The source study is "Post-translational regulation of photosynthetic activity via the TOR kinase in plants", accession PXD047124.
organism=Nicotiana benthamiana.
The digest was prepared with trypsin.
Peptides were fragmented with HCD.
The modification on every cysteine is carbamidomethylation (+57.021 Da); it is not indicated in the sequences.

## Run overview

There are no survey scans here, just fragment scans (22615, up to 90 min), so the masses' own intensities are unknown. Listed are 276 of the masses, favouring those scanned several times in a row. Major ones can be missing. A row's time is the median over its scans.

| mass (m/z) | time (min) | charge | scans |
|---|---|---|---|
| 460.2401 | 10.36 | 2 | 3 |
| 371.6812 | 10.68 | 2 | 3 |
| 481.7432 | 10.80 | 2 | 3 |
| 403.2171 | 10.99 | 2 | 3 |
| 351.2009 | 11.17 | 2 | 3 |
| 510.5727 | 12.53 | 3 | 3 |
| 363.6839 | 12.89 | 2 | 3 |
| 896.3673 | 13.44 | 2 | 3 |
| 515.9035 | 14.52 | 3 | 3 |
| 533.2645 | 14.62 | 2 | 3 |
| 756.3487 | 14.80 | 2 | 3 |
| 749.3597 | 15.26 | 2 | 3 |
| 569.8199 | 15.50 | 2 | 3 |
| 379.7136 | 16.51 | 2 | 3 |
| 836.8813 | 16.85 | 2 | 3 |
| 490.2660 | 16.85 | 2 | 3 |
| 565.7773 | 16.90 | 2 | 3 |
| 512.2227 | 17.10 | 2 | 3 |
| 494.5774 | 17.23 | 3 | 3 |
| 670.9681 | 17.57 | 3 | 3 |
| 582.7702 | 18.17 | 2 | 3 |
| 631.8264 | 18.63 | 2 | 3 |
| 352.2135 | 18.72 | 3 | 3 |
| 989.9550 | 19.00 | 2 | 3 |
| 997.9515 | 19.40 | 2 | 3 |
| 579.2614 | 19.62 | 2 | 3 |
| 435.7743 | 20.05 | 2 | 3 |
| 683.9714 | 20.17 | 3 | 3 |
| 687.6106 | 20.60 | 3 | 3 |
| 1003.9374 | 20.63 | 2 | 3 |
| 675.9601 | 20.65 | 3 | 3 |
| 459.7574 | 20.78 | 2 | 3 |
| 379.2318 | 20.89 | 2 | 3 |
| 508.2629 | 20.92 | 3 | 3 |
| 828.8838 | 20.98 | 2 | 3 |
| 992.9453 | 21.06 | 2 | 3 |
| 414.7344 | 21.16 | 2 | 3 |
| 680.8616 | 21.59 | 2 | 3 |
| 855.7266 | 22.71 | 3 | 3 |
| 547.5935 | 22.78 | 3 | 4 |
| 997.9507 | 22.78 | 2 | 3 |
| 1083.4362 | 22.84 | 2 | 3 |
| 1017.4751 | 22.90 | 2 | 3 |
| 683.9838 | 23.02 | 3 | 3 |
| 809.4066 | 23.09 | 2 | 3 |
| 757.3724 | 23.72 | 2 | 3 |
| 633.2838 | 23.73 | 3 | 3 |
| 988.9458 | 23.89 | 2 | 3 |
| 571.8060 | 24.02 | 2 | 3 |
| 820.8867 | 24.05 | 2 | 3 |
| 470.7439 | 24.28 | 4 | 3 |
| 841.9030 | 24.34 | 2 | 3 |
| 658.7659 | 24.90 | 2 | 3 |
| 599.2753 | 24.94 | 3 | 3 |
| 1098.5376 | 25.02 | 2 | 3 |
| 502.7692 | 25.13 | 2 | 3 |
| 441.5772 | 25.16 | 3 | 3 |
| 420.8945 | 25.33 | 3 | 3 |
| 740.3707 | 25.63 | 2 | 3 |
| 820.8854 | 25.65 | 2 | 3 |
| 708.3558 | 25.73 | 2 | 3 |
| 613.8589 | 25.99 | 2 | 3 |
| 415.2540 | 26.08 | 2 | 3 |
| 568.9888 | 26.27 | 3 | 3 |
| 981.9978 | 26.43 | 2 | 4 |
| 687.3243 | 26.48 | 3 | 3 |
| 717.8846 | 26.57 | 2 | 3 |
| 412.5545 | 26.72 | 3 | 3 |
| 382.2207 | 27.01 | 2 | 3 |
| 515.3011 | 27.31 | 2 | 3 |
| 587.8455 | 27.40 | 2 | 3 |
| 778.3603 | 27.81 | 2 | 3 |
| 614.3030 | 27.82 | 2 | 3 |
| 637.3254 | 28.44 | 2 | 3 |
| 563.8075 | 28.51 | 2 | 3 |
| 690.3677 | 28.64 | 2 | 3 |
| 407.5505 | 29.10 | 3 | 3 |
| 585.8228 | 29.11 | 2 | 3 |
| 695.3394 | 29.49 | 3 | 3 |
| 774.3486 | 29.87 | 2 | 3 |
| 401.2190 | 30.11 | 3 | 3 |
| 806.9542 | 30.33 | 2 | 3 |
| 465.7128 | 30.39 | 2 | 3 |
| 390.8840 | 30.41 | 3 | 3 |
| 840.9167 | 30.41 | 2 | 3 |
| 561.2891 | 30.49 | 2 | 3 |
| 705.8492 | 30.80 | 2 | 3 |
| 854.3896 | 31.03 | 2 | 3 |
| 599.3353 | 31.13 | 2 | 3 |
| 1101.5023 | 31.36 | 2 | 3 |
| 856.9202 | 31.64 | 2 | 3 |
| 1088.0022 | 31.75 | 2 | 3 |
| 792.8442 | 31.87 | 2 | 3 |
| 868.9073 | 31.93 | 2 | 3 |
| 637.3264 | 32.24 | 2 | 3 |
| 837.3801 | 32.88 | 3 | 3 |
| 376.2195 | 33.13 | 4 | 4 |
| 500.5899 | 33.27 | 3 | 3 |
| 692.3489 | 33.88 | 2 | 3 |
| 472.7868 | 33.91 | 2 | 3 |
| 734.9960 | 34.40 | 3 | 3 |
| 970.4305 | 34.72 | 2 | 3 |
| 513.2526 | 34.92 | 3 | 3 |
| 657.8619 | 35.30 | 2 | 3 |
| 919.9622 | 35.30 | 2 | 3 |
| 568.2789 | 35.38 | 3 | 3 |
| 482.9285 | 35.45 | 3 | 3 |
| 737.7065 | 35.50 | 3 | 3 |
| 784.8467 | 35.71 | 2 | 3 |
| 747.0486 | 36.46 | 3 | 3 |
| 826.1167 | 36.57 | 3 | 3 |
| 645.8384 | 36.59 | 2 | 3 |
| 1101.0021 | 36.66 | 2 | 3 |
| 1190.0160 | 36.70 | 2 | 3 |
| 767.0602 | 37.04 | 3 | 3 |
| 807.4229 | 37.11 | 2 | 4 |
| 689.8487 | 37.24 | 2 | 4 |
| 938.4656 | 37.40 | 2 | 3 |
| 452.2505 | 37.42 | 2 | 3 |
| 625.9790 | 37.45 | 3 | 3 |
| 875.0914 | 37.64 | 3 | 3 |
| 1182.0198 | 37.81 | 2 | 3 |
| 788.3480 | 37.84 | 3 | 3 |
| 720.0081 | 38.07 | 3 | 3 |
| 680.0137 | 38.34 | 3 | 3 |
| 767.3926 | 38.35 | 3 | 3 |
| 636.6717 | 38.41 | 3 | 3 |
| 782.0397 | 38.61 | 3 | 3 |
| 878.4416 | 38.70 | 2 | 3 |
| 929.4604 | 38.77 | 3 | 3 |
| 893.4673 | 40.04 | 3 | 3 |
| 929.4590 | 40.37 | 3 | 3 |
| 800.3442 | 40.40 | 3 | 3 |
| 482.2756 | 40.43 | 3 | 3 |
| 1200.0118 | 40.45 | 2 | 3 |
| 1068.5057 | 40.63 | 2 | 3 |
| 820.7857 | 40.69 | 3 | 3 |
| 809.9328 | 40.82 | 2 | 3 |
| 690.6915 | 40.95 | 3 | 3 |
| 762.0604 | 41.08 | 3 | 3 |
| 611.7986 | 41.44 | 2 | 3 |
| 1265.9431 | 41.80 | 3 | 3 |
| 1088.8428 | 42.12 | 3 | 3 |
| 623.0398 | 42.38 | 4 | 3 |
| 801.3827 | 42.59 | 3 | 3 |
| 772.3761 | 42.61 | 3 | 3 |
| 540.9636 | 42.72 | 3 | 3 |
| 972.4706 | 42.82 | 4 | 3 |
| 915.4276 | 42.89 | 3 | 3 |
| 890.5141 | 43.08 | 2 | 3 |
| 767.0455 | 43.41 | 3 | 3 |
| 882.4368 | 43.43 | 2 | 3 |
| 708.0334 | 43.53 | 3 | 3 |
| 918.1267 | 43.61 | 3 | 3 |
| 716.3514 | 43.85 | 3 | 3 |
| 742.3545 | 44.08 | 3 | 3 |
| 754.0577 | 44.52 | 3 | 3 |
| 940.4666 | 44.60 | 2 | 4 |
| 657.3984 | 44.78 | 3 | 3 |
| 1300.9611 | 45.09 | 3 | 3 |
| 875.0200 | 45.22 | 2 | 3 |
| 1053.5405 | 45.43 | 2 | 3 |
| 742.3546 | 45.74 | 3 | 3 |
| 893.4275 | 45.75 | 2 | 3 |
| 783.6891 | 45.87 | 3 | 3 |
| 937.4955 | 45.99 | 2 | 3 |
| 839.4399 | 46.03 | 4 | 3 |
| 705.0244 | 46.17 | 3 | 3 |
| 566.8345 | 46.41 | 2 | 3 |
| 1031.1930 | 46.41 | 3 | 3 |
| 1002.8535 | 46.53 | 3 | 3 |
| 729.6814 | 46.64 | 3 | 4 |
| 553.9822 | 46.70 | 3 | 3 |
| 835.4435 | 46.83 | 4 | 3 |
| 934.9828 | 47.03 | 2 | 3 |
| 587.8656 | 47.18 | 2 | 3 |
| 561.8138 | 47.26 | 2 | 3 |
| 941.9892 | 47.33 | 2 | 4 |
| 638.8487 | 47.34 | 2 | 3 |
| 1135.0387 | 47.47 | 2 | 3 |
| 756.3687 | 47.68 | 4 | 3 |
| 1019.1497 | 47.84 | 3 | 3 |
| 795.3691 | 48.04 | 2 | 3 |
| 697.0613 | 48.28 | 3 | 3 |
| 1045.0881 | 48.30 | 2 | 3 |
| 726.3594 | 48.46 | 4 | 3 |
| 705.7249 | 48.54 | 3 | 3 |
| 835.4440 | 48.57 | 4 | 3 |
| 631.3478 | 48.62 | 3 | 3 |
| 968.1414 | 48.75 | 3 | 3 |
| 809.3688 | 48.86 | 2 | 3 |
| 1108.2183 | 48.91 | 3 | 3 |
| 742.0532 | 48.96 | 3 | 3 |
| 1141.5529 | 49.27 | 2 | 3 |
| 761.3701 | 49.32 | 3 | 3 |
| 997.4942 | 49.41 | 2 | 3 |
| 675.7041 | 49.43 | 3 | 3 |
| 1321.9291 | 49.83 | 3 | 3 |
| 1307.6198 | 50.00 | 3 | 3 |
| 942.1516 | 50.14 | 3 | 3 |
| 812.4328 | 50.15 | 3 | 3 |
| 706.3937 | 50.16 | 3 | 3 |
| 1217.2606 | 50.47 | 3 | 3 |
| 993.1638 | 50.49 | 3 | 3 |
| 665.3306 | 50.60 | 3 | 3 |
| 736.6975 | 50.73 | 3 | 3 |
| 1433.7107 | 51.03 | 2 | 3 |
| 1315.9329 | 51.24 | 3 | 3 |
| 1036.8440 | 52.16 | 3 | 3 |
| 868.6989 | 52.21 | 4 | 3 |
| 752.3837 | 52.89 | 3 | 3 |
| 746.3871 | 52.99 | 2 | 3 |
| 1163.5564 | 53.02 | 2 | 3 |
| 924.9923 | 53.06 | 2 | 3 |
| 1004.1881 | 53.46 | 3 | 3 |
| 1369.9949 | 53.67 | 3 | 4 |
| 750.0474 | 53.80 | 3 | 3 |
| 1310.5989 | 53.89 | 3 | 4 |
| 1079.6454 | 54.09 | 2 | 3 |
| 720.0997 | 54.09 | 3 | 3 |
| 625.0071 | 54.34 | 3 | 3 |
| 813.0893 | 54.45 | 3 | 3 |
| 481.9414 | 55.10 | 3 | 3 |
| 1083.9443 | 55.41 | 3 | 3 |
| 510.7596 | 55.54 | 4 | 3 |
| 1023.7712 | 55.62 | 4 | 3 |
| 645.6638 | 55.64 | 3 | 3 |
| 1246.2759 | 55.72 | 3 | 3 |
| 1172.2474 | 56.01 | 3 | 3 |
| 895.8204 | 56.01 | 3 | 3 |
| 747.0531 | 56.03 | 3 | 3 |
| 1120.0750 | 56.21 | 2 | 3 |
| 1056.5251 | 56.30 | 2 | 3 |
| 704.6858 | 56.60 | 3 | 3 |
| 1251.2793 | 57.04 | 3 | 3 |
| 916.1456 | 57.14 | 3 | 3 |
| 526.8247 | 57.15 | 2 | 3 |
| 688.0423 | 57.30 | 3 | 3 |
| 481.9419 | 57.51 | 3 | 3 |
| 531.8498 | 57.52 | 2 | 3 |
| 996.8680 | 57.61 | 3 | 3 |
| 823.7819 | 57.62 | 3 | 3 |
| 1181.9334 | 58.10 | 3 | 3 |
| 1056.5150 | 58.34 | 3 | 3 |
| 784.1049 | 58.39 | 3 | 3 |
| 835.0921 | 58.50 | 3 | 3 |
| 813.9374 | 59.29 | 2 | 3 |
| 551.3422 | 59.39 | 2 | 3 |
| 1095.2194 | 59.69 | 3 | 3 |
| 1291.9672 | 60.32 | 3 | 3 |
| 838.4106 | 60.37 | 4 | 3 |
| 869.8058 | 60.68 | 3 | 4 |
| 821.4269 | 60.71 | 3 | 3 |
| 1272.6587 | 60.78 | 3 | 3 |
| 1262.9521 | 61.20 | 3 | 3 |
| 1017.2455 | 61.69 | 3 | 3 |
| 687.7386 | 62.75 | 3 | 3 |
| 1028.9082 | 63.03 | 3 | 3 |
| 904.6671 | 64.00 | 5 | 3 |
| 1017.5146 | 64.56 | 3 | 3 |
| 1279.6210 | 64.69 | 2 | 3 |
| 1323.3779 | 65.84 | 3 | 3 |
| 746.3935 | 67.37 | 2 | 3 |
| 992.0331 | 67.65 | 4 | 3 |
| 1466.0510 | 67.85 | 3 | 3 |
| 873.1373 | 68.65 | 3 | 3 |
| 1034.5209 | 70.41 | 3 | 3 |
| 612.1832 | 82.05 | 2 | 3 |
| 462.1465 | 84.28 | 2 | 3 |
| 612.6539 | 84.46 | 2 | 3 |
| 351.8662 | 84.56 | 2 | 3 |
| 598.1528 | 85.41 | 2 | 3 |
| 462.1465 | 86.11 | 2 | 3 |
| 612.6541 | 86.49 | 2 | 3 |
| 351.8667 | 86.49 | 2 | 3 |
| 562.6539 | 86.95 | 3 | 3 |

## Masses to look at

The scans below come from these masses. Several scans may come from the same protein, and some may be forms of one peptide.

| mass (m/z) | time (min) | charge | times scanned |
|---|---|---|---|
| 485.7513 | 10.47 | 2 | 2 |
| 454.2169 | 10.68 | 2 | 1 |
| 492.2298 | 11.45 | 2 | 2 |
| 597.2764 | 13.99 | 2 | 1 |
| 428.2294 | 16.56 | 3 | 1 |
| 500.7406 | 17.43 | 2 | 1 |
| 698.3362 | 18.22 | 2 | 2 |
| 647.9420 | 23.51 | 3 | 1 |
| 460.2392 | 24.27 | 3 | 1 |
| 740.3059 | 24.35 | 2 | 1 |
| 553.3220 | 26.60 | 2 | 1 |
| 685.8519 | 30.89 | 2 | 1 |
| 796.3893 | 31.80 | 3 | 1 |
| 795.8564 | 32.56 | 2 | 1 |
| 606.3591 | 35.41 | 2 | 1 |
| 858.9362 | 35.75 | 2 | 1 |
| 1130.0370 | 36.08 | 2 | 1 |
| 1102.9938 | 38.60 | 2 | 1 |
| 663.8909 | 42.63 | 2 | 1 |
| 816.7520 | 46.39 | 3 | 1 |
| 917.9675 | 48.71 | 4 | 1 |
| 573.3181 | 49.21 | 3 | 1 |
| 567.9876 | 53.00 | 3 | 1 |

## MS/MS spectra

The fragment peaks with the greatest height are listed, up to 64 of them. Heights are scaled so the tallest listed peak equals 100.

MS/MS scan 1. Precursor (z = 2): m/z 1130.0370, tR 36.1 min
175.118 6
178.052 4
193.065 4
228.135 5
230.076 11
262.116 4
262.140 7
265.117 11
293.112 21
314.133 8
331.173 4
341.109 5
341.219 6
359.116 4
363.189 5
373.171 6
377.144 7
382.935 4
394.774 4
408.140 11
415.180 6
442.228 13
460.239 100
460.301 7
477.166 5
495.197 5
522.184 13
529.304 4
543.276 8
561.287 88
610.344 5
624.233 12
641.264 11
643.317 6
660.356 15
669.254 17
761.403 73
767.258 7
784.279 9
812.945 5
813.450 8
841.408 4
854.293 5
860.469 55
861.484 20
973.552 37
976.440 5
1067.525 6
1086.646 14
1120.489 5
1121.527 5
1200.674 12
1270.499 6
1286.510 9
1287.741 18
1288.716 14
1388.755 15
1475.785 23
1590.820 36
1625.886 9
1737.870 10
Fragment assignments: y2 +DK at 262.140 | y3 +T at 363.189 | y4 +P at 460.239 | y5 +T at 561.287 | y6 +V at 660.356 | y7 +T at 761.403 | y8 +V at 860.469 | y9 +I at 973.552 | y10 +L at 1086.646 | y11 +N at 1200.674 | y13 +TS at 1388.755 | y14 +S at 1475.785 | y15 +D at 1590.820 | y16 +F at 1737.870 | b2 +YE at 293.112 | b3 +D at 408.140 | b4 +N at 522.184 | b5 +F at 669.254 | b6 +D at 784.279 | b11 at 1286.510 | y4-H2O at 442.228 | y5-H2O at 543.276 | y6-NH3 at 643.317 | b6-NH3 at 767.258 | b7-NH3 at 854.293 | a2 at 265.117 | precursor-NH3++ at 1121.527 | int(NL) at 228.135 | int(DN) at 230.076 | int(NF) at 262.116 | int(PTD) at 314.133 | int(EDN-H2O) at 341.109 | int(NLI) at 341.219 | int(EDN) at 359.116 | int(DNF) at 377.144 | int(TPTD) at 415.180
Candidates:
#1 YEDNFDSTSNLIVTVTPTDK: very strong
Source protein: 23 kDa subunit of oxygen evolving system of photosystem II (LOC104217148, A0A1U7VUM0, Nicotiana sylvestris)

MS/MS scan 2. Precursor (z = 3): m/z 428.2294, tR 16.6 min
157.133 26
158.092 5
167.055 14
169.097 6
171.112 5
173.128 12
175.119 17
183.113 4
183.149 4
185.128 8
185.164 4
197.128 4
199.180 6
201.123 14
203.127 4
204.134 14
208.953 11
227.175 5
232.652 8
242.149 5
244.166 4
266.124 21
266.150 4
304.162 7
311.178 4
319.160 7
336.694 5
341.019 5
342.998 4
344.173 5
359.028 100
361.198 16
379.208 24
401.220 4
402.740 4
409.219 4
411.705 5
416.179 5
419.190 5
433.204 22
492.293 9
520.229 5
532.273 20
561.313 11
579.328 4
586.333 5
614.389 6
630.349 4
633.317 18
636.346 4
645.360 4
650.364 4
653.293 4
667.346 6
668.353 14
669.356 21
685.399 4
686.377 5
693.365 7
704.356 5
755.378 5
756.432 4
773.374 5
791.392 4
Fragment assignments: y2 +GK at 204.134 | y3 +D at 319.160 | y4 +N at 433.204 | y5 +V at 532.273 | y6 +T at 633.317 | y7 +A at 704.356 | y8 +S at 791.392 | b2 +HQ at 266.124 | b3 +L at 379.208 | b4 +I at 492.293 | b5 +S at 579.328 | b6 +A at 650.364 | y4-NH3 at 416.179 | y8-H2O at 773.374 | b3-H2O at 361.198 | b5-H2O at 561.313
Candidates:
#1 HQLISATVNDGK: very strong
Source protein: 23 kDa subunit of oxygen evolving system of photosystem II (LOC104217148, A0A1U7VUM0, Nicotiana sylvestris)

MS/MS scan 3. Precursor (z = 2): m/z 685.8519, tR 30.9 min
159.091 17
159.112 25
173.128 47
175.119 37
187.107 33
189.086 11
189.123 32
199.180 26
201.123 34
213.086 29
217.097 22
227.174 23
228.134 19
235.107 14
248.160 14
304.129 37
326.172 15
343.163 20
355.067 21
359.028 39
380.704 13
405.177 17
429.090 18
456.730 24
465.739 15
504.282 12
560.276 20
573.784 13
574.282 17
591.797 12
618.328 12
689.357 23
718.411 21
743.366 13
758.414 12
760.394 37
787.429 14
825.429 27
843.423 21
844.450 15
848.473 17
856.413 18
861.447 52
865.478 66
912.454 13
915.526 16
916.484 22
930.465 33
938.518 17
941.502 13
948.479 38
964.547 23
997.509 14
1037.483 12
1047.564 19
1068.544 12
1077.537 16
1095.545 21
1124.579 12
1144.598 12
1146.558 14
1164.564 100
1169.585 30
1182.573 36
Fragment assignments: y2 +VA at 189.123 | b4 at 504.282 | b5 +N at 618.328 | b6 +A at 689.357 | b7 +A at 760.394 | b7++ at 380.704 | b8 +T at 861.447 | b9 +S at 948.479 | b10 +F at 1095.545 | b11 +S at 1182.573 | b11++ at 591.797 | b7-NH3 at 743.366 | b8-H2O at 843.423 | b9-H2O at 930.465 | b9-H2O++ at 465.739 | b10-H2O at 1077.537 | b11-H2O at 1164.564 | int(VEN) at 343.163
Candidates:
#1 KFVENAATSFSVA: strong
#2 KVFENAATSFSVA: very weak
Source protein: 23 kDa subunit of oxygen evolving system of photosystem II (LOC104217148, A0A1U7VUM0, Nicotiana sylvestris)

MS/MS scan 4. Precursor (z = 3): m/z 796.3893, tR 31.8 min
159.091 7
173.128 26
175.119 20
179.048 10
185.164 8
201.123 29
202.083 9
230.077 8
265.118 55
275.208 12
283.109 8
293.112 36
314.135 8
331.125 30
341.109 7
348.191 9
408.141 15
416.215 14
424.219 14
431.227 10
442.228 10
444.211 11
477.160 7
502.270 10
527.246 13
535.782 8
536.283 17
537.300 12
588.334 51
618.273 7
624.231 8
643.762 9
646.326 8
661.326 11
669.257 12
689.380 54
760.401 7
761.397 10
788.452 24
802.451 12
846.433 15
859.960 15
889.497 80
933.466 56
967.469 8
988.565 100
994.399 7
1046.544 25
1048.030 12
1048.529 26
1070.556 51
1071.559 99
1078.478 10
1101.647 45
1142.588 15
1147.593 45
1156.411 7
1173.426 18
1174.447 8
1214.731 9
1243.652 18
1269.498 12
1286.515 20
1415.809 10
Compared with scan 1, the neutral mass is about 128.09 Da heavier. Shared peaks include scan 1's b2, b3, b5 and b11. Shifted by that mass: scan 1's y4 to 588.334 (y5 here), y5 to 689.380 (y6 here), y6 to 788.452 (y7 here), y7 to 889.497 (y8 here), y8 to 988.565 (y9 here).
Fragment assignments: y2 +KK at 275.208 | y5 +PTD at 588.334 | y6 +T at 689.380 | y7 +V at 788.452 | y8 +T at 889.497 | y9 +V at 988.565 | y10 +I at 1101.647 | y11 +L at 1214.731 | y13 +SN at 1415.809 | y15++ +ST at 802.451 | y16++ +D at 859.960 | y19++ +DNF at 1048.030 | b2 +YE at 293.112 | b3 +D at 408.141 | b5 +NF at 669.257 | b10 at 1173.426 | b11 +L at 1286.515 | b10-NH3 at 1156.411 | b11-NH3 at 1269.498 | a2 at 265.118 | int(VT-CO) at 173.128 | int(VT) at 201.123 | int(SN) at 202.083 | int(DN) at 230.077 | int(PTD) at 314.135 | int(TSNL) at 416.215 | int(PTDK) at 442.228 | y19++ isotope at 1048.529
Candidates:
#1 YEDNFDSTSNLIVTVTPTDKK: very strong
Source protein: 23 kDa subunit of oxygen evolving system of photosystem II (LOC104217148, A0A1U7VUM0, Nicotiana sylvestris)

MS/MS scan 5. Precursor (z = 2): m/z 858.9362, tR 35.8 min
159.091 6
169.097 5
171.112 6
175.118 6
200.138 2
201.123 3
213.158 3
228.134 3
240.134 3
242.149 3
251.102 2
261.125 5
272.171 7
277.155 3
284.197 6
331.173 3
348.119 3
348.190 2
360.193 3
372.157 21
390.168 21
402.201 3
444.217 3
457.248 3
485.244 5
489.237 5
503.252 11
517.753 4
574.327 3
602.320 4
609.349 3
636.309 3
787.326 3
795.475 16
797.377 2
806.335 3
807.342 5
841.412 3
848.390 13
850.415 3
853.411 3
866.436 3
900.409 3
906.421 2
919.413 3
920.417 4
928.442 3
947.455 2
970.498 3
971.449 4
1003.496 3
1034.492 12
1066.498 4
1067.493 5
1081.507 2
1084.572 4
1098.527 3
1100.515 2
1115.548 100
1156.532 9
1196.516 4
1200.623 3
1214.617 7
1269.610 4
Fragment assignments: y1 +R at 175.118 | y5 at 636.309 | y7 +PD at 848.390 | y8 +V at 947.455 | y10 +PA at 1115.548 | y11 +V at 1214.617 | b3 +ELM(ox) at 390.168 | b4 +L at 503.252 | b5 +V at 602.320 | y10-NH3 at 1098.527 | b3-H2O at 372.157 | b4-H2O at 485.244 | a5 at 574.327 | precursor-NH3++ at 850.415 | int(PA) at 169.097 | int(AV) at 171.112 | int(SL) at 201.123 | int(LV) at 213.158 | int(LM(ox)) at 261.125 | int(M(ox)LV) at 360.193 | int(M(ox)LVP) at 457.248
Candidates:
#1 ELM(ox)LVPAVPDTSLCR: very strong
Source protein: Ferritin-1, chloroplastic (FER1, Q8RX97, Nicotiana tabacum)

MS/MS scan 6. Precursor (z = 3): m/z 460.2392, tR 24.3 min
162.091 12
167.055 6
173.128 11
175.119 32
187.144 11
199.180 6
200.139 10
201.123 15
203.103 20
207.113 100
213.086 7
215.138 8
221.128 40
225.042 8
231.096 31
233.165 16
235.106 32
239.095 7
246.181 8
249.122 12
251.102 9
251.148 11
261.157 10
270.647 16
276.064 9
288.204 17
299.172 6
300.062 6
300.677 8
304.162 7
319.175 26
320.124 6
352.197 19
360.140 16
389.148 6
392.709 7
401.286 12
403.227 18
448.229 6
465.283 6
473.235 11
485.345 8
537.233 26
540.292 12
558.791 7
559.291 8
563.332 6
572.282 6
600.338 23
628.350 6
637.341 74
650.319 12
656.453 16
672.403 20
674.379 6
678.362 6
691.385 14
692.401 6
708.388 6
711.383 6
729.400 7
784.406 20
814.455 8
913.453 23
Fragment assignments: y4 at 537.233 | y5 +L at 650.319 | b2 +TL at 215.138 | b3 +H at 352.197 | b4 +L at 465.283 | b5 +Y at 628.350 | b6 +T at 729.400 | y4-CH4SO at 473.235 | b6-H2O at 711.383 | a2 at 187.144
Candidates:
#1 TLHLYTLNM(ox)EK: strong
Source protein: Methylenetetrahydrofolate reductase (LOC107832493, A0A1S4DQY5, Nicotiana tabacum)

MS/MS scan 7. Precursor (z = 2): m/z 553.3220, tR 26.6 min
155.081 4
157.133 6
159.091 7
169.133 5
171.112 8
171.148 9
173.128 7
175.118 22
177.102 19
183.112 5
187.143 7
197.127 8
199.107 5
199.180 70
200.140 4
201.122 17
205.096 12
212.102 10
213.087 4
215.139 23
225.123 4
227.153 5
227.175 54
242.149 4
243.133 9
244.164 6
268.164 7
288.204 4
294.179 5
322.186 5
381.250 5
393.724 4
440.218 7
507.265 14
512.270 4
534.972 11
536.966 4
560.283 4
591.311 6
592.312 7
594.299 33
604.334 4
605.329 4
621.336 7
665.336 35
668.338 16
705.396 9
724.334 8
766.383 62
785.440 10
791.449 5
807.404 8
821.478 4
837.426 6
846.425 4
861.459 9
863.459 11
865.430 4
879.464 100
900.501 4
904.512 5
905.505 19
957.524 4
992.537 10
Fragment assignments: y1 +R at 175.118 | y2 +F at 322.186 | y5 +GGA at 507.265 | y6 +S at 594.299 | y7 +A at 665.336 | y8 +T at 766.383 | y9 +L at 879.464 | b2 +II at 227.175 | y9-H2O at 861.459 | a2 at 199.180 | int(LT-CO) at 187.143 | int(LT-H2O) at 197.127 | int(LT) at 215.139
Candidates:
#1 IILTASGGAFR: very strong
Source protein: 1-deoxy-D-xylulose-5-phosphate reductoisomerase (LOC104224492, A0A1U7W774, Nicotiana sylvestris)

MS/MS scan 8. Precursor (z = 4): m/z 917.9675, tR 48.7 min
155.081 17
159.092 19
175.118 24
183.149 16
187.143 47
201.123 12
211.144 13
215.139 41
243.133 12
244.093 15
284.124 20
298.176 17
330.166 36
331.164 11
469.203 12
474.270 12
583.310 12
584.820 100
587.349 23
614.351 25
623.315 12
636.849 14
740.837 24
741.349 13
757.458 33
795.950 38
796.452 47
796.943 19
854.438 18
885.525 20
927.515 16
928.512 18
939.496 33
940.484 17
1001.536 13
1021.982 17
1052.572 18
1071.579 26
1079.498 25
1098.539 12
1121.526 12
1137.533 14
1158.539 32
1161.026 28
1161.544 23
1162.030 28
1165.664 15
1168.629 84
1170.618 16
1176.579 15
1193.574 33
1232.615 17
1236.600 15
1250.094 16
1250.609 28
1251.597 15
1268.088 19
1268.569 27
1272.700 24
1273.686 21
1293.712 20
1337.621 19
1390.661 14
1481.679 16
Fragment assignments: y1 +R at 175.118 | y4 +EVA at 474.270 | y5 +I at 587.349 | y7 +GI at 757.458 | y8 +Q at 885.525 | y10 +GE at 1071.579 | y11 +P at 1168.629 | y11++ at 584.820 | b2 +NE at 244.093 | b21++ at 1193.574 | b22++ +I at 1250.094 | int(PGE) at 284.124 | int(ESL) at 330.166 | int(PGEQG) at 469.203
Candidates:
#1 NESLVEELKDALADM(ox)EDKPEIIPGEQGIIEVAR with an M+2 precursor: strong
Source protein: 1-deoxy-D-xylulose-5-phosphate reductoisomerase (LOC104224492, A0A1U7W774, Nicotiana sylvestris)

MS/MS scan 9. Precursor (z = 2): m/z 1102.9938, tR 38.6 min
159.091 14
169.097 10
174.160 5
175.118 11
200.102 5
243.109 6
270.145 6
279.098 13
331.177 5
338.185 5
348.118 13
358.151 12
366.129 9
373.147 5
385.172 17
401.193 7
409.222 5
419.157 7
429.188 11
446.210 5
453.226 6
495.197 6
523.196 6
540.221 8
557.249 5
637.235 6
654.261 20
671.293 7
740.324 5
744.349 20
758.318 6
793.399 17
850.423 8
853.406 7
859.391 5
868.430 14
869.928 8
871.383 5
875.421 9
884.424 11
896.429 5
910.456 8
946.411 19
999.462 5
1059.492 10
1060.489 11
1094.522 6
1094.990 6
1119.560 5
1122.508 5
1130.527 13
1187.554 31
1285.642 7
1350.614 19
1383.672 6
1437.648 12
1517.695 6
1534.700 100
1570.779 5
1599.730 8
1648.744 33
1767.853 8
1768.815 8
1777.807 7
Fragment assignments: y1 +R at 175.118 | y3 +FM at 453.226 | y5 +YQ at 744.349 | y7 +SD at 946.411 | y8 +L at 1059.492 | y9 +A at 1130.527 | y10 +G at 1187.554 | y11 +Y at 1350.614 | y12 +S at 1437.648 | y13 +P at 1534.700 | y14 +N at 1648.744 | b3 +WGN at 358.151 | b4 +A at 429.188 | b5 +Q at 557.249 | b6 +N at 671.293 | b5-NH3 at 540.221 | b6-NH3 at 654.261 | a4 at 401.193 | int(AQ) at 200.102 | int(QN) at 243.109 | int(DY) at 279.098 | int(SDY-H2O) at 348.118 | int(SDY) at 366.129 | immonium W at 159.091 | y8 isotope at 1060.489
Candidates:
#1 WGNAQNPSYGALSDYQFMR: very strong
Source protein: Methylenetetrahydrofolate reductase (LOC107832493, A0A1S4DQY5, Nicotiana tabacum)

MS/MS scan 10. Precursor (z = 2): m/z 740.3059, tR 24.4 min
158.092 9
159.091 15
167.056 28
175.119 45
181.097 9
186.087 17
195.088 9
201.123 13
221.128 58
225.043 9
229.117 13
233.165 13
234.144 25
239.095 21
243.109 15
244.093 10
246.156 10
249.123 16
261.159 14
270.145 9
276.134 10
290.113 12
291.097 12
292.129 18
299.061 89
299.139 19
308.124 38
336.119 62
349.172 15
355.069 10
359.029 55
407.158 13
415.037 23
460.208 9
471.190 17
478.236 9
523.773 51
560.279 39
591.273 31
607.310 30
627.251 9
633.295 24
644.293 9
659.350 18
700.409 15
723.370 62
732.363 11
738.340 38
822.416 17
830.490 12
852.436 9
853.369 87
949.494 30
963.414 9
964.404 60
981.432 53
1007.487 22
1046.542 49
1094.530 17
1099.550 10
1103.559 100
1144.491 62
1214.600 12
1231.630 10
Fragment assignments: y2 +SK at 234.144 | y3 +D at 349.172 | y5 +NQ at 591.273 | y6 +F at 738.340 | y7 +D at 853.369 | y8 +Q at 981.432 | y9 +Y at 1144.491 | b3 +N(deam)GY at 336.119 | y4-NH3 at 460.208 | y8-H2O at 963.414 | y8-NH3 at 964.404 | a3 at 308.124 | int(YQD) at 407.158
Candidates:
#1 N(deam)GYYQDFNQDSK: strong
Source protein: Probable ADP-ribosylation factor GTPase-activating protein AGD6 (LOC107818571, A0A1S4CG53, Nicotiana tabacum)

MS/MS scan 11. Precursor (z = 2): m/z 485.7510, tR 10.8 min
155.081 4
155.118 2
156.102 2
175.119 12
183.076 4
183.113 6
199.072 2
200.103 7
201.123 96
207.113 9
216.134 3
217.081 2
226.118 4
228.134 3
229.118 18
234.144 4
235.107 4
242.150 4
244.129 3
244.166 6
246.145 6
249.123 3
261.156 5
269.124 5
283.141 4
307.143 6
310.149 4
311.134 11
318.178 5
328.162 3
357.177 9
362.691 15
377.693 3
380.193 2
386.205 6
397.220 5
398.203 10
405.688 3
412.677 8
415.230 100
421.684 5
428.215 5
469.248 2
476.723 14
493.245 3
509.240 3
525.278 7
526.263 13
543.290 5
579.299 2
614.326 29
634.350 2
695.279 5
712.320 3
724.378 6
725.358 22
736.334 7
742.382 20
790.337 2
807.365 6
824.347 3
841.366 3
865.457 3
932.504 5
Fragment assignments: y2 +NK at 261.156 | y3 +G at 318.178 | y4 +P at 415.230 | y5 +Q at 543.290 | y6 +A at 614.326 | y7 +Q at 742.382 | b2 +DL at 229.118 | b3 +Q at 357.177 | b4 +A at 428.215 | y2-NH3 at 244.129 | y4-H2O at 397.220 | y4-NH3 at 398.203 | y5-NH3 at 526.263 | y7-NH3 at 725.358 | b8-NH3 at 807.365 | a2 at 201.123 | int(PG) at 155.081 | int(QA) at 200.103 | int(QP) at 226.118 | int(LQ) at 242.150 | int(PGN) at 269.124 | int(QPG) at 283.141 | int(QAQ) at 328.162
Candidates:
#1 DLQAQPGNK: very strong
Source protein: Probable ADP-ribosylation factor GTPase-activating protein AGD6 (LOC107818571, A0A1S4CG53, Nicotiana tabacum)

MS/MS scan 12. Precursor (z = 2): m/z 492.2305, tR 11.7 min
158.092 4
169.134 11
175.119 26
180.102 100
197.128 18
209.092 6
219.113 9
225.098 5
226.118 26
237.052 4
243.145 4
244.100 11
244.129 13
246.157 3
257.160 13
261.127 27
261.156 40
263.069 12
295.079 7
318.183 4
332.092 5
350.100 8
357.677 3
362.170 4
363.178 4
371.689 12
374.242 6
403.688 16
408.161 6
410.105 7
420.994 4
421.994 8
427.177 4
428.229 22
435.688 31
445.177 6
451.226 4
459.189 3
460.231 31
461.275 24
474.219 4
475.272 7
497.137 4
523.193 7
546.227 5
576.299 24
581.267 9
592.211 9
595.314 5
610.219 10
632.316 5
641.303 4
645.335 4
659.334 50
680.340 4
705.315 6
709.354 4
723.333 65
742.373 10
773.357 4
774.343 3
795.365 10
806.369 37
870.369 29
Fragment assignments: y2 +NK at 261.156 | y3 +I at 374.242 | y4 +S at 461.275 | y5 +D at 576.299 | y6 +M(ox) at 723.333 | y6++ at 362.170 | y7 +M(ox) at 870.369 | y7++ at 435.688 | b2 +LM(ox) at 261.127 | b3 +M(ox) at 408.161 | b4 +D at 523.193 | b5 +S at 610.219 | y2-H2O at 243.145 | y2-NH3 at 244.129 | y6-CH4SO at 659.334 | y6-H2O at 705.315 | y7-CH4SO at 806.369 | y7-CH4SO++ at 403.688 | y7-NH3++ at 427.177 | b2-CH4SO at 197.128 | b4-CH4SO at 459.189 | b5-H2O at 592.211 | precursor-CH4SO++ at 460.231 | int(M(ox)DS-H2O) at 332.092 | int(M(ox)DS) at 350.100 | int(M(ox)M(ox)D) at 410.105 | int(M(ox)M(ox)DS) at 497.137
Candidates:
#1 LM(ox)M(ox)DSINK: very strong
Source protein: Glutamate decarboxylase (LOC104229813, A0A1U7X1S0, Nicotiana sylvestris)

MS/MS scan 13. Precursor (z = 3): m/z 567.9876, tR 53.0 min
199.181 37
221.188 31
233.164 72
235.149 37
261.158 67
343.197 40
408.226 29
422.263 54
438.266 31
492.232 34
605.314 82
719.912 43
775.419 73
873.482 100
Fragment assignments: y4 at 492.232 | y5 +I at 605.314 | y7 +GL at 775.419 | b4 at 343.197 | b5-H2O at 438.266
Candidates:
#1 SALAILMNLGLIEESK: strong
Source protein: Methylenetetrahydrofolate reductase (LOC107832493, A0A1S4DQY5, Nicotiana tabacum)

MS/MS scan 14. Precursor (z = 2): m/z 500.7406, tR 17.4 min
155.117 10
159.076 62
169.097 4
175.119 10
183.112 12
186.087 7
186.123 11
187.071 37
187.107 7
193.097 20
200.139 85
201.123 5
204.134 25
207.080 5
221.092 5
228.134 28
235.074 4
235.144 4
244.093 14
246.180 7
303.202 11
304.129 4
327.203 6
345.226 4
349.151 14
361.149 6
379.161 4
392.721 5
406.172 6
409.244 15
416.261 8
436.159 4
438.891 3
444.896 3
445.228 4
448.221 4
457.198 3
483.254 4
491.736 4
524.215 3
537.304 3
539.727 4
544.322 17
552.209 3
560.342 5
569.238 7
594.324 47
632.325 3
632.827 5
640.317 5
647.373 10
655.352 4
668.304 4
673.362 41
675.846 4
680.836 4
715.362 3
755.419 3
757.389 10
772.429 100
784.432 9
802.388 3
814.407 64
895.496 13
Fragment assignments: y2 +VK at 246.180 | y3 +Y at 409.244 | y4 +Q at 537.304 | y5 +G at 594.324 | y6 +Y at 757.389 | y7 +G at 814.407 | b2 +GE at 187.071 | b3 +G at 244.093 | a2 at 159.076 | precursor-H2O++ at 491.736 | int(YGQ) at 349.151 | int(GYGQ) at 406.172 | int(GQYV) at 448.221
Candidates:
#1 GEGYGQYVK: very strong
Source protein: Skin secretory protein xP2 (LOC104231816, A0A1U7X8B6, Nicotiana sylvestris)
Further peaks fit a co-eluting peptide: NIVEQAAVR/2 at m/z 500.28, with y1 at 175.119 | b2 at 228.134 | b3 at 327.203 | y3 at 345.226 | y4 at 416.261 | y5 at 544.322 | y6 at 673.362 | y7 at 772.429

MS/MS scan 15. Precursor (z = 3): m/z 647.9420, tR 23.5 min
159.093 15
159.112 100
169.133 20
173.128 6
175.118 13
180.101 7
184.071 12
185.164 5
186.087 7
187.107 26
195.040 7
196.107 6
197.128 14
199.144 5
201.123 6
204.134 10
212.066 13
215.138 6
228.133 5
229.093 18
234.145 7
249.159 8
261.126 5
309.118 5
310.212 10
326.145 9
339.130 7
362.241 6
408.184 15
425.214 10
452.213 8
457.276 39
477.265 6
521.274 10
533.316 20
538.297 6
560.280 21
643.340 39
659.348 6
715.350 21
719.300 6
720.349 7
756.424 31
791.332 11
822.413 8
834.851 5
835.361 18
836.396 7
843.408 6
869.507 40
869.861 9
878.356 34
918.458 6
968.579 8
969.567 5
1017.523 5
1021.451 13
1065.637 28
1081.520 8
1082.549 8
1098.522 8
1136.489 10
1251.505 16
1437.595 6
Fragment assignments: y2 +SK at 234.145 | y3 +K at 362.241 | y4 +D at 477.265 | y6 +NE at 720.349 | y8 +WD at 1021.451 | y9 +D at 1136.489 | y10 +D at 1251.505 | y11 +W at 1437.595 | y11++ at 719.300 | y13++ +GS at 791.332 | y14++ +S at 834.851 | y15++ +S at 878.356 | b2 +SV at 187.107 | y15-NH3++ at 869.861 | a2 at 159.112 | immonium W at 159.093
Candidates:
#1 SVSSGSWDDWDNEDKSK: very strong
Source protein: Probable ADP-ribosylation factor GTPase-activating protein AGD6 (LOC107818571, A0A1S4CG53, Nicotiana tabacum)

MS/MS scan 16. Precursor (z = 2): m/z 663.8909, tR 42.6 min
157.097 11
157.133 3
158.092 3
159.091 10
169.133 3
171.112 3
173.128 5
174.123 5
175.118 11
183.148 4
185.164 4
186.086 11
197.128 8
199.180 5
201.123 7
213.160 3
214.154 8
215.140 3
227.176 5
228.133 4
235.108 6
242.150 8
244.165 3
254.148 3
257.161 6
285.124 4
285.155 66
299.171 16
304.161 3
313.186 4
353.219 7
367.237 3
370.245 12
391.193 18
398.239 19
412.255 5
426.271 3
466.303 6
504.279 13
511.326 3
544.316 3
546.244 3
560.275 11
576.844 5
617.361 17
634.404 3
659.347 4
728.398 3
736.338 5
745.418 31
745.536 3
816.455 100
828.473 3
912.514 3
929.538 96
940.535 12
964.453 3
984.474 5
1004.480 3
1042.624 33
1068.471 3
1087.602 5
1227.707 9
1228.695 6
Fragment assignments: y1 +R at 175.118 | y2 +E at 304.161 | y3 +S at 391.193 | y4 +L at 504.279 | y5 +L at 617.361 | y6 +Q at 745.418 | y7 +A at 816.455 | y8 +I at 929.538 | y9 +I at 1042.624 | y11 +GQ at 1227.707 | b2 +VG at 157.097 | b3 +Q at 285.155 | b4 +I at 398.239 | b5 +I at 511.326 | y1-NH3 at 158.092 | y6-NH3 at 728.398 | y8-NH3 at 912.514 | y10-H2O++ at 576.844 | a3 at 257.161 | a4 at 370.245 | int(LS-CO) at 173.128 | int(GQ) at 186.086 | int(II-CO) at 199.180 | int(LS) at 201.123 | int(QI-CO) at 214.154 | int(II) at 227.176 | int(QI) at 242.150 | int(GQI) at 299.171 | int(IAQ) at 313.186 | int(GQII) at 412.255 | int(QIIA) at 426.271
Candidates:
#1 VGQIIAQLLSER: very strong
Source protein: K(+) efflux antiporter 2, chloroplastic-like (LOC104219237, A0A1U7VP63, Nicotiana sylvestris)

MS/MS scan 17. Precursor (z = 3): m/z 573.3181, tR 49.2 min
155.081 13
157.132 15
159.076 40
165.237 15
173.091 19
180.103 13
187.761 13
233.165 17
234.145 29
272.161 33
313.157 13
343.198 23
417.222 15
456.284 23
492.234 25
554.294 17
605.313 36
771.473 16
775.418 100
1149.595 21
Against scan 13, the neutral mass is about 15.99 Da heavier. Shared peaks include scan 13's b4, y4, y5 and y7.
Fragment assignments: y2 +SK at 234.145 | y4 +EE at 492.234 | y5 +I at 605.313 | y7 +GL at 775.418 | y10 +M(ox)NL at 1149.595 | b2 +SA at 159.076 | b3 +L at 272.161 | b4 +A at 343.198 | b5 +I at 456.284 | y3-H2O++ at 173.091
Candidates:
#1 SALAILM(ox)NLGLIEESK: very strong
Source protein: Methylenetetrahydrofolate reductase (LOC107832493, A0A1S4DQY5, Nicotiana tabacum)

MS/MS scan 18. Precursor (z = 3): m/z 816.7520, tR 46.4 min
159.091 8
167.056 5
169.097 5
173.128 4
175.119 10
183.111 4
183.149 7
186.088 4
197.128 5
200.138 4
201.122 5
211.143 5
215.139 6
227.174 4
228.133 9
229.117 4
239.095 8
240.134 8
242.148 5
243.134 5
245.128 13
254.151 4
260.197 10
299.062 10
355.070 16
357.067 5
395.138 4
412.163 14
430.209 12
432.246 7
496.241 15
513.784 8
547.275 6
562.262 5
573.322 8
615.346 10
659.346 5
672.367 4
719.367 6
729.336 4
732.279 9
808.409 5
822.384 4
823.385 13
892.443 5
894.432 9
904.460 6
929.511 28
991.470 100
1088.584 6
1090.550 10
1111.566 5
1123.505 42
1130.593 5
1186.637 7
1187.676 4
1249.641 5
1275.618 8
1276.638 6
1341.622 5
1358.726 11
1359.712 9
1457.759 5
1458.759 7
Fragment assignments: y2 +LK at 260.197 | y4 +GD at 432.246 | y5 +D at 547.275 | y7 +FE at 823.385 | y8 +A at 894.432 | y9 +P at 991.470 | y9++ at 496.241 | y10 +V at 1090.550 | y12 +GQ at 1275.618 | b5 at 615.346 | b8 +SLN at 929.511 | b9++ +P at 513.784 | b12 +FGQ at 1358.726 | b13 +V at 1457.759 | b2-H2O at 240.134 | b3-H2O++ at 169.097 | int(IS-CO) at 173.128 | int(IS-H2O) at 183.111 | int(GQ) at 186.088 | int(VP) at 197.128 | int(LN-CO) at 200.138 | int(IS) at 201.122 | int(LN) at 228.133 | int(DL) at 229.117 | int(PF) at 245.128 | int(PFGQ) at 430.209 | b13 isotope at 1458.759
Candidates:
#1 KEPFISLNPFGQVPAFEDGDLK: very strong
Source protein: glutathione transferase (LOC104236926, A0A1U7XQS6, Nicotiana sylvestris)

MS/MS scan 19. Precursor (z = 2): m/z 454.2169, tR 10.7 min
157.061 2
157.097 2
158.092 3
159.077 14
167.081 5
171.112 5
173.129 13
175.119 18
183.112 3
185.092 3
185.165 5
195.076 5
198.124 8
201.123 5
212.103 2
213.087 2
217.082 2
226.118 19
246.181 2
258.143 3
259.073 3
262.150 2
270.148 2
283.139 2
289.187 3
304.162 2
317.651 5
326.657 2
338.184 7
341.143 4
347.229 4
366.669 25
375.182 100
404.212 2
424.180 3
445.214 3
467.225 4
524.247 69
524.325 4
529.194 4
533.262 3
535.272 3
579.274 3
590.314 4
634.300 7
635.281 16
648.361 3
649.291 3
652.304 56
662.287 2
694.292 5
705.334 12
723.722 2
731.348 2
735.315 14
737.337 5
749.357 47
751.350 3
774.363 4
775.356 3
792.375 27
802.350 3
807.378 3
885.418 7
Fragment assignments: y1 +R at 175.119 | y2 +E at 304.162 | y3 +Y at 467.225 | y4 +G at 524.247 | y5 +Q at 652.304 | y5++ at 326.657 | y6 +P at 749.357 | y6++ at 375.182 | b2 +AS at 159.077 | y1-NH3 at 158.092 | y5-H2O at 634.300 | y5-NH3 at 635.281 | y5-H2O++ at 317.651 | y6-H2O at 731.348 | y6-NH3++ at 366.669 | b5-NH3 at 424.180 | precursor-H2O++ at 445.214 | int(SP-CO) at 157.097 | int(SP-H2O) at 167.081 | int(SP) at 185.092 | int(PQ-CO) at 198.124 | int(PQ) at 226.118 | int(PQG) at 283.139
Candidates:
#1 ASPQGYER: very strong
Source protein: Poly(U)-specific endoribonuclease-B (LOC104225777, A0A1U7WBC2, Nicotiana sylvestris)
Further peaks fit a co-eluting peptide: GISDEDAAK/2 at m/z 453.21, with b2 at 171.112 | b3 at 258.143 | y3 at 289.187 | y4 at 404.212 | y7 at 735.315

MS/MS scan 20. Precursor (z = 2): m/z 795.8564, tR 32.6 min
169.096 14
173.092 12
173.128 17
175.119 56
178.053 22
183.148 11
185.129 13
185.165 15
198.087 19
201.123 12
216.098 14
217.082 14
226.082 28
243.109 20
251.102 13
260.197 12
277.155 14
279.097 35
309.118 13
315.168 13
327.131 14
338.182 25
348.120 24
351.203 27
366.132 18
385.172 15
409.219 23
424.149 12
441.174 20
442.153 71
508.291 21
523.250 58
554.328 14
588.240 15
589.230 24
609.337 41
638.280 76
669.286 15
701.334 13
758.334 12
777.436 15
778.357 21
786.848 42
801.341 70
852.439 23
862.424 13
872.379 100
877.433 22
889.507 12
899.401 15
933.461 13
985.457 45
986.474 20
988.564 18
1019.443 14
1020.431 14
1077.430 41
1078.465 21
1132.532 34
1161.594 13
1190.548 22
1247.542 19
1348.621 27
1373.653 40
Fragment assignments: y3 +GFK at 351.203 | y5 +GD at 523.250 | y6 +N(deam) at 638.280 | y7 +Y at 801.341 | y8 +A at 872.379 | y9 +L at 985.457 | y10 +F at 1132.532 | b2 +QN at 243.109 | y2-NH3 at 277.155 | b2-NH3 at 226.082 | b3-NH3 at 327.131 | b4-H2O at 441.174 | b4-NH3 at 442.153 | b5-H2O at 588.240 | b5-NH3 at 589.230 | b6-H2O at 701.334 | precursor-H2O++ at 786.848 | int(LA) at 185.129 | int(NT-H2O) at 198.087 | int(NT) at 216.098 | int(TD) at 217.082 | int(YN(deam)-CO) at 251.102 | int(YN(deam)) at 279.097
Candidates:
#1 QNTDFLAYN(deam)GDGFK: very strong
Source protein: 23 kDa subunit of oxygen evolving system of photosystem II (LOC104217148, A0A1U7VUM0, Nicotiana sylvestris)

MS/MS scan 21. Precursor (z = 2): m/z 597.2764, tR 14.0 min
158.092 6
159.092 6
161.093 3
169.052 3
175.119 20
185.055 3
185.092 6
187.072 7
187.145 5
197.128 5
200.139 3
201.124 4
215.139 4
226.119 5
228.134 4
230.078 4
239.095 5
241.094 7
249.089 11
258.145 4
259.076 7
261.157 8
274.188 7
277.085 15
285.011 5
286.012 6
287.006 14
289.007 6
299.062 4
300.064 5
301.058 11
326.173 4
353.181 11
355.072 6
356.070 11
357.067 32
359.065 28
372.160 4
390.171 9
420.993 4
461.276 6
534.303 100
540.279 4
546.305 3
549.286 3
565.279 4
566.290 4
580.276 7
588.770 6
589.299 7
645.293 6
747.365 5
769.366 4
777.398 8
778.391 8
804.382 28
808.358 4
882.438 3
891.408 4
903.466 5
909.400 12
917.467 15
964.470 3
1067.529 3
Fragment assignments: y2 +NK at 261.157 | y4 +SL at 461.276 | y7 +GND at 747.365 | y8 +G at 804.382 | y9 +L at 917.467 | b2 +M(ox)E at 277.085 | b3 +L at 390.171 | b2-H2O at 259.076 | b3-CH4SO at 326.173 | b3-H2O at 372.160 | a2 at 249.089 | precursor-CH4SO++ at 565.279 | precursor-NH3++ at 588.770
Candidates:
#1 M(ox)ELGGNDSLNK: very strong
Source protein: Probable ADP-ribosylation factor GTPase-activating protein AGD6 (LOC107818571, A0A1S4CG53, Nicotiana tabacum)

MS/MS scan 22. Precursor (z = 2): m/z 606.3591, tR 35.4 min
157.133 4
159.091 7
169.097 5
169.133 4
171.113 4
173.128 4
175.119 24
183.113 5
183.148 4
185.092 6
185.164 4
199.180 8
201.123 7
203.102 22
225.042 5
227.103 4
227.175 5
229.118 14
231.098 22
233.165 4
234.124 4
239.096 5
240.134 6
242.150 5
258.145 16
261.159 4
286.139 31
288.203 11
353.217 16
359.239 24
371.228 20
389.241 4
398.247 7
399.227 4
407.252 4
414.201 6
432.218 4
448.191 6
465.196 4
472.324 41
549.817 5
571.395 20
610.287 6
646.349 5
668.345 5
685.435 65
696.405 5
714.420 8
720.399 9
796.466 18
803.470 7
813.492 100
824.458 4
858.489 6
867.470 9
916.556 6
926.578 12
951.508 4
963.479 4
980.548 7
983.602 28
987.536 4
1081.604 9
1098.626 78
Fragment assignments: y1 +R at 175.119 | y2 +L at 288.203 | y3 +A at 359.239 | y4 +L at 472.324 | y5 +V at 571.395 | y6 +N at 685.435 | y7 +Q at 813.492 | y7++ at 407.252 | y8 +I at 926.578 | y9 +G at 983.602 | y10 +N(deam) at 1098.626 | y10++ at 549.817 | b2 +IN(deam) at 229.118 | b3 +G at 286.139 | b4 +I at 399.227 | y7-NH3 at 796.466 | y10-NH3 at 1081.604 | a2 at 201.123 | a3 at 258.145 | a4 at 371.228 | int(GI) at 171.113 | int(IQ) at 242.150 | int(N(deam)GIQ) at 414.201
Candidates:
#1 IN(deam)GIQNVLALR: very strong
Source protein: a variant or close relative of Methylenetetrahydrofolate reductase (LOC107832493, A0A1S4DQY5, Nicotiana tabacum)

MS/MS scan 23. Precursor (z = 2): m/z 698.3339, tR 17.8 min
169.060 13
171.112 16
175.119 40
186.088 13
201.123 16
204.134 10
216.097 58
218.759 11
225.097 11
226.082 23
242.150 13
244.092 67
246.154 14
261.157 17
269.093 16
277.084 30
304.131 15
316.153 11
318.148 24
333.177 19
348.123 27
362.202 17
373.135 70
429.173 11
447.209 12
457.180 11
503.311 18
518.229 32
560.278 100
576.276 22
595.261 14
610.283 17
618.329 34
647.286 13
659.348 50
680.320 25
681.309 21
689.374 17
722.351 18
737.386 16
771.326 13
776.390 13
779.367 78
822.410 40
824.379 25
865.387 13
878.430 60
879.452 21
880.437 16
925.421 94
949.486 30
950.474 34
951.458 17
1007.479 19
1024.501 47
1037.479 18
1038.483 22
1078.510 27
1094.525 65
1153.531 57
Fragment assignments: y2 +NK at 261.157 | y3 +T at 362.202 | y6 +SCL at 722.351 | y7 +G at 779.367 | y8 +V at 878.430 | y9 +A at 949.486 | y10 +E at 1078.510 | b2 +AV at 171.112 | b3 +M(ox) at 318.148 | b5 +EA at 518.229 | b4-H2O at 429.173
Candidates:
#1 AVM(ox)EAVGSCLTNK: very strong
Source protein: Serine hydroxymethyltransferase (LOC104229323, A0A1U7X1A1, Nicotiana sylvestris)

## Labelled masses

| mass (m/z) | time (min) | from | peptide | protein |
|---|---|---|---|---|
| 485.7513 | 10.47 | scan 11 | DLQAQPGNK | Probable ADP-ribosylation factor GTPase-activating protein AGD6 (A0A1S4CG53) |
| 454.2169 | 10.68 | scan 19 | ASPQGYER | Poly(U)-specific endoribonuclease-B (A0A1U7WBC2) |
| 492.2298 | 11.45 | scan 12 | LM(ox)M(ox)DSINK | Glutamate decarboxylase (A0A1U7X1S0) |
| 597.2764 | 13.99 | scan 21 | M(ox)ELGGNDSLNK | Probable ADP-ribosylation factor GTPase-activating protein AGD6 (A0A1S4CG53) |
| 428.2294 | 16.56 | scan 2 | HQLISATVNDGK | 23 kDa subunit of oxygen evolving system of photosystem II (A0A1U7VUM0) |
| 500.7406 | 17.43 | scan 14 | GEGYGQYVK | Skin secretory protein xP2 (A0A1U7X8B6) |
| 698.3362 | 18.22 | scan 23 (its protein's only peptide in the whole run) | AVM(ox)EAVGSCLTNK | Serine hydroxymethyltransferase (A0A1U7X1A1) (rests on one peptide) |
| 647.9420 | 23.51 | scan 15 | SVSSGSWDDWDNEDKSK | Probable ADP-ribosylation factor GTPase-activating protein AGD6 (A0A1S4CG53) |
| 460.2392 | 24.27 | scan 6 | TLHLYTLNM(ox)EK | Methylenetetrahydrofolate reductase (A0A1S4DQY5) |
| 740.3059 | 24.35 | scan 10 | N(deam)GYYQDFNQDSK | Probable ADP-ribosylation factor GTPase-activating protein AGD6 (A0A1S4CG53) |
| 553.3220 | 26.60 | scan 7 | IILTASGGAFR | 1-deoxy-D-xylulose-5-phosphate reductoisomerase (A0A1U7W774) |
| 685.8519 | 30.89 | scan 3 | KFVENAATSFSVA | 23 kDa subunit of oxygen evolving system of photosystem II (A0A1U7VUM0) |
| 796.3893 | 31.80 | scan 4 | YEDNFDSTSNLIVTVTPTDKK | 23 kDa subunit of oxygen evolving system of photosystem II (A0A1U7VUM0) |
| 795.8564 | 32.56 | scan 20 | QNTDFLAYN(deam)GDGFK | 23 kDa subunit of oxygen evolving system of photosystem II (A0A1U7VUM0) |
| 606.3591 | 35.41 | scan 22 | IN(deam)GIQNVLALR | a variant or close relative of Methylenetetrahydrofolate reductase (A0A1S4DQY5) |
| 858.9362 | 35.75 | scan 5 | ELM(ox)LVPAVPDTSLCR | FER1 |
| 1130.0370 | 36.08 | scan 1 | YEDNFDSTSNLIVTVTPTDK | 23 kDa subunit of oxygen evolving system of photosystem II (A0A1U7VUM0) |
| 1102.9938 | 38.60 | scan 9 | WGNAQNPSYGALSDYQFMR | Methylenetetrahydrofolate reductase (A0A1S4DQY5) |
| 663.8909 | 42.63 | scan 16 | VGQIIAQLLSER | K(+) efflux antiporter 2, chloroplastic-like (A0A1U7VP63) |
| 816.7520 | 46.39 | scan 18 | KEPFISLNPFGQVPAFEDGDLK | glutathione transferase (A0A1U7XQS6) |
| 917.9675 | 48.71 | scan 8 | NESLVEELKDALADM(ox)EDKPEIIPGEQGIIEVAR with an M+2 precursor | 1-deoxy-D-xylulose-5-phosphate reductoisomerase (A0A1U7W774) |
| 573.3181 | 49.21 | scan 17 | SALAILM(ox)NLGLIEESK | Methylenetetrahydrofolate reductase (A0A1S4DQY5) |
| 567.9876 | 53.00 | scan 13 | SALAILMNLGLIEESK | Methylenetetrahydrofolate reductase (A0A1S4DQY5) |

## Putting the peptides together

- Scans 1, 2, 3, 4 and 20: 5 peptides of 23 kDa subunit of oxygen evolving system of photosystem II (LOC104217148, A0A1U7VUM0, Nicotiana sylvestris). These scans cover residues 96-109, 131-151, 226-237 and 256-268 of its 268 residues.
- Scans 6, 9, 13, 17 and 22: 4 peptides of Methylenetetrahydrofolate reductase (LOC107832493, A0A1S4DQY5, Nicotiana tabacum) or of its close relatives.
- Scans 7 and 8: 2 peptides of 1-deoxy-D-xylulose-5-phosphate reductoisomerase (LOC104224492, A0A1U7W774, Nicotiana sylvestris). These scans cover residues 133-165 and 246-256 of its 473 residues.
- Scans 10, 11, 15 and 21: 4 peptides of Probable ADP-ribosylation factor GTPase-activating protein AGD6 (LOC107818571, A0A1S4CG53, Nicotiana tabacum). These scans cover residues 9-17, 72-82, 365-376 and 393-409 of its 464 residues.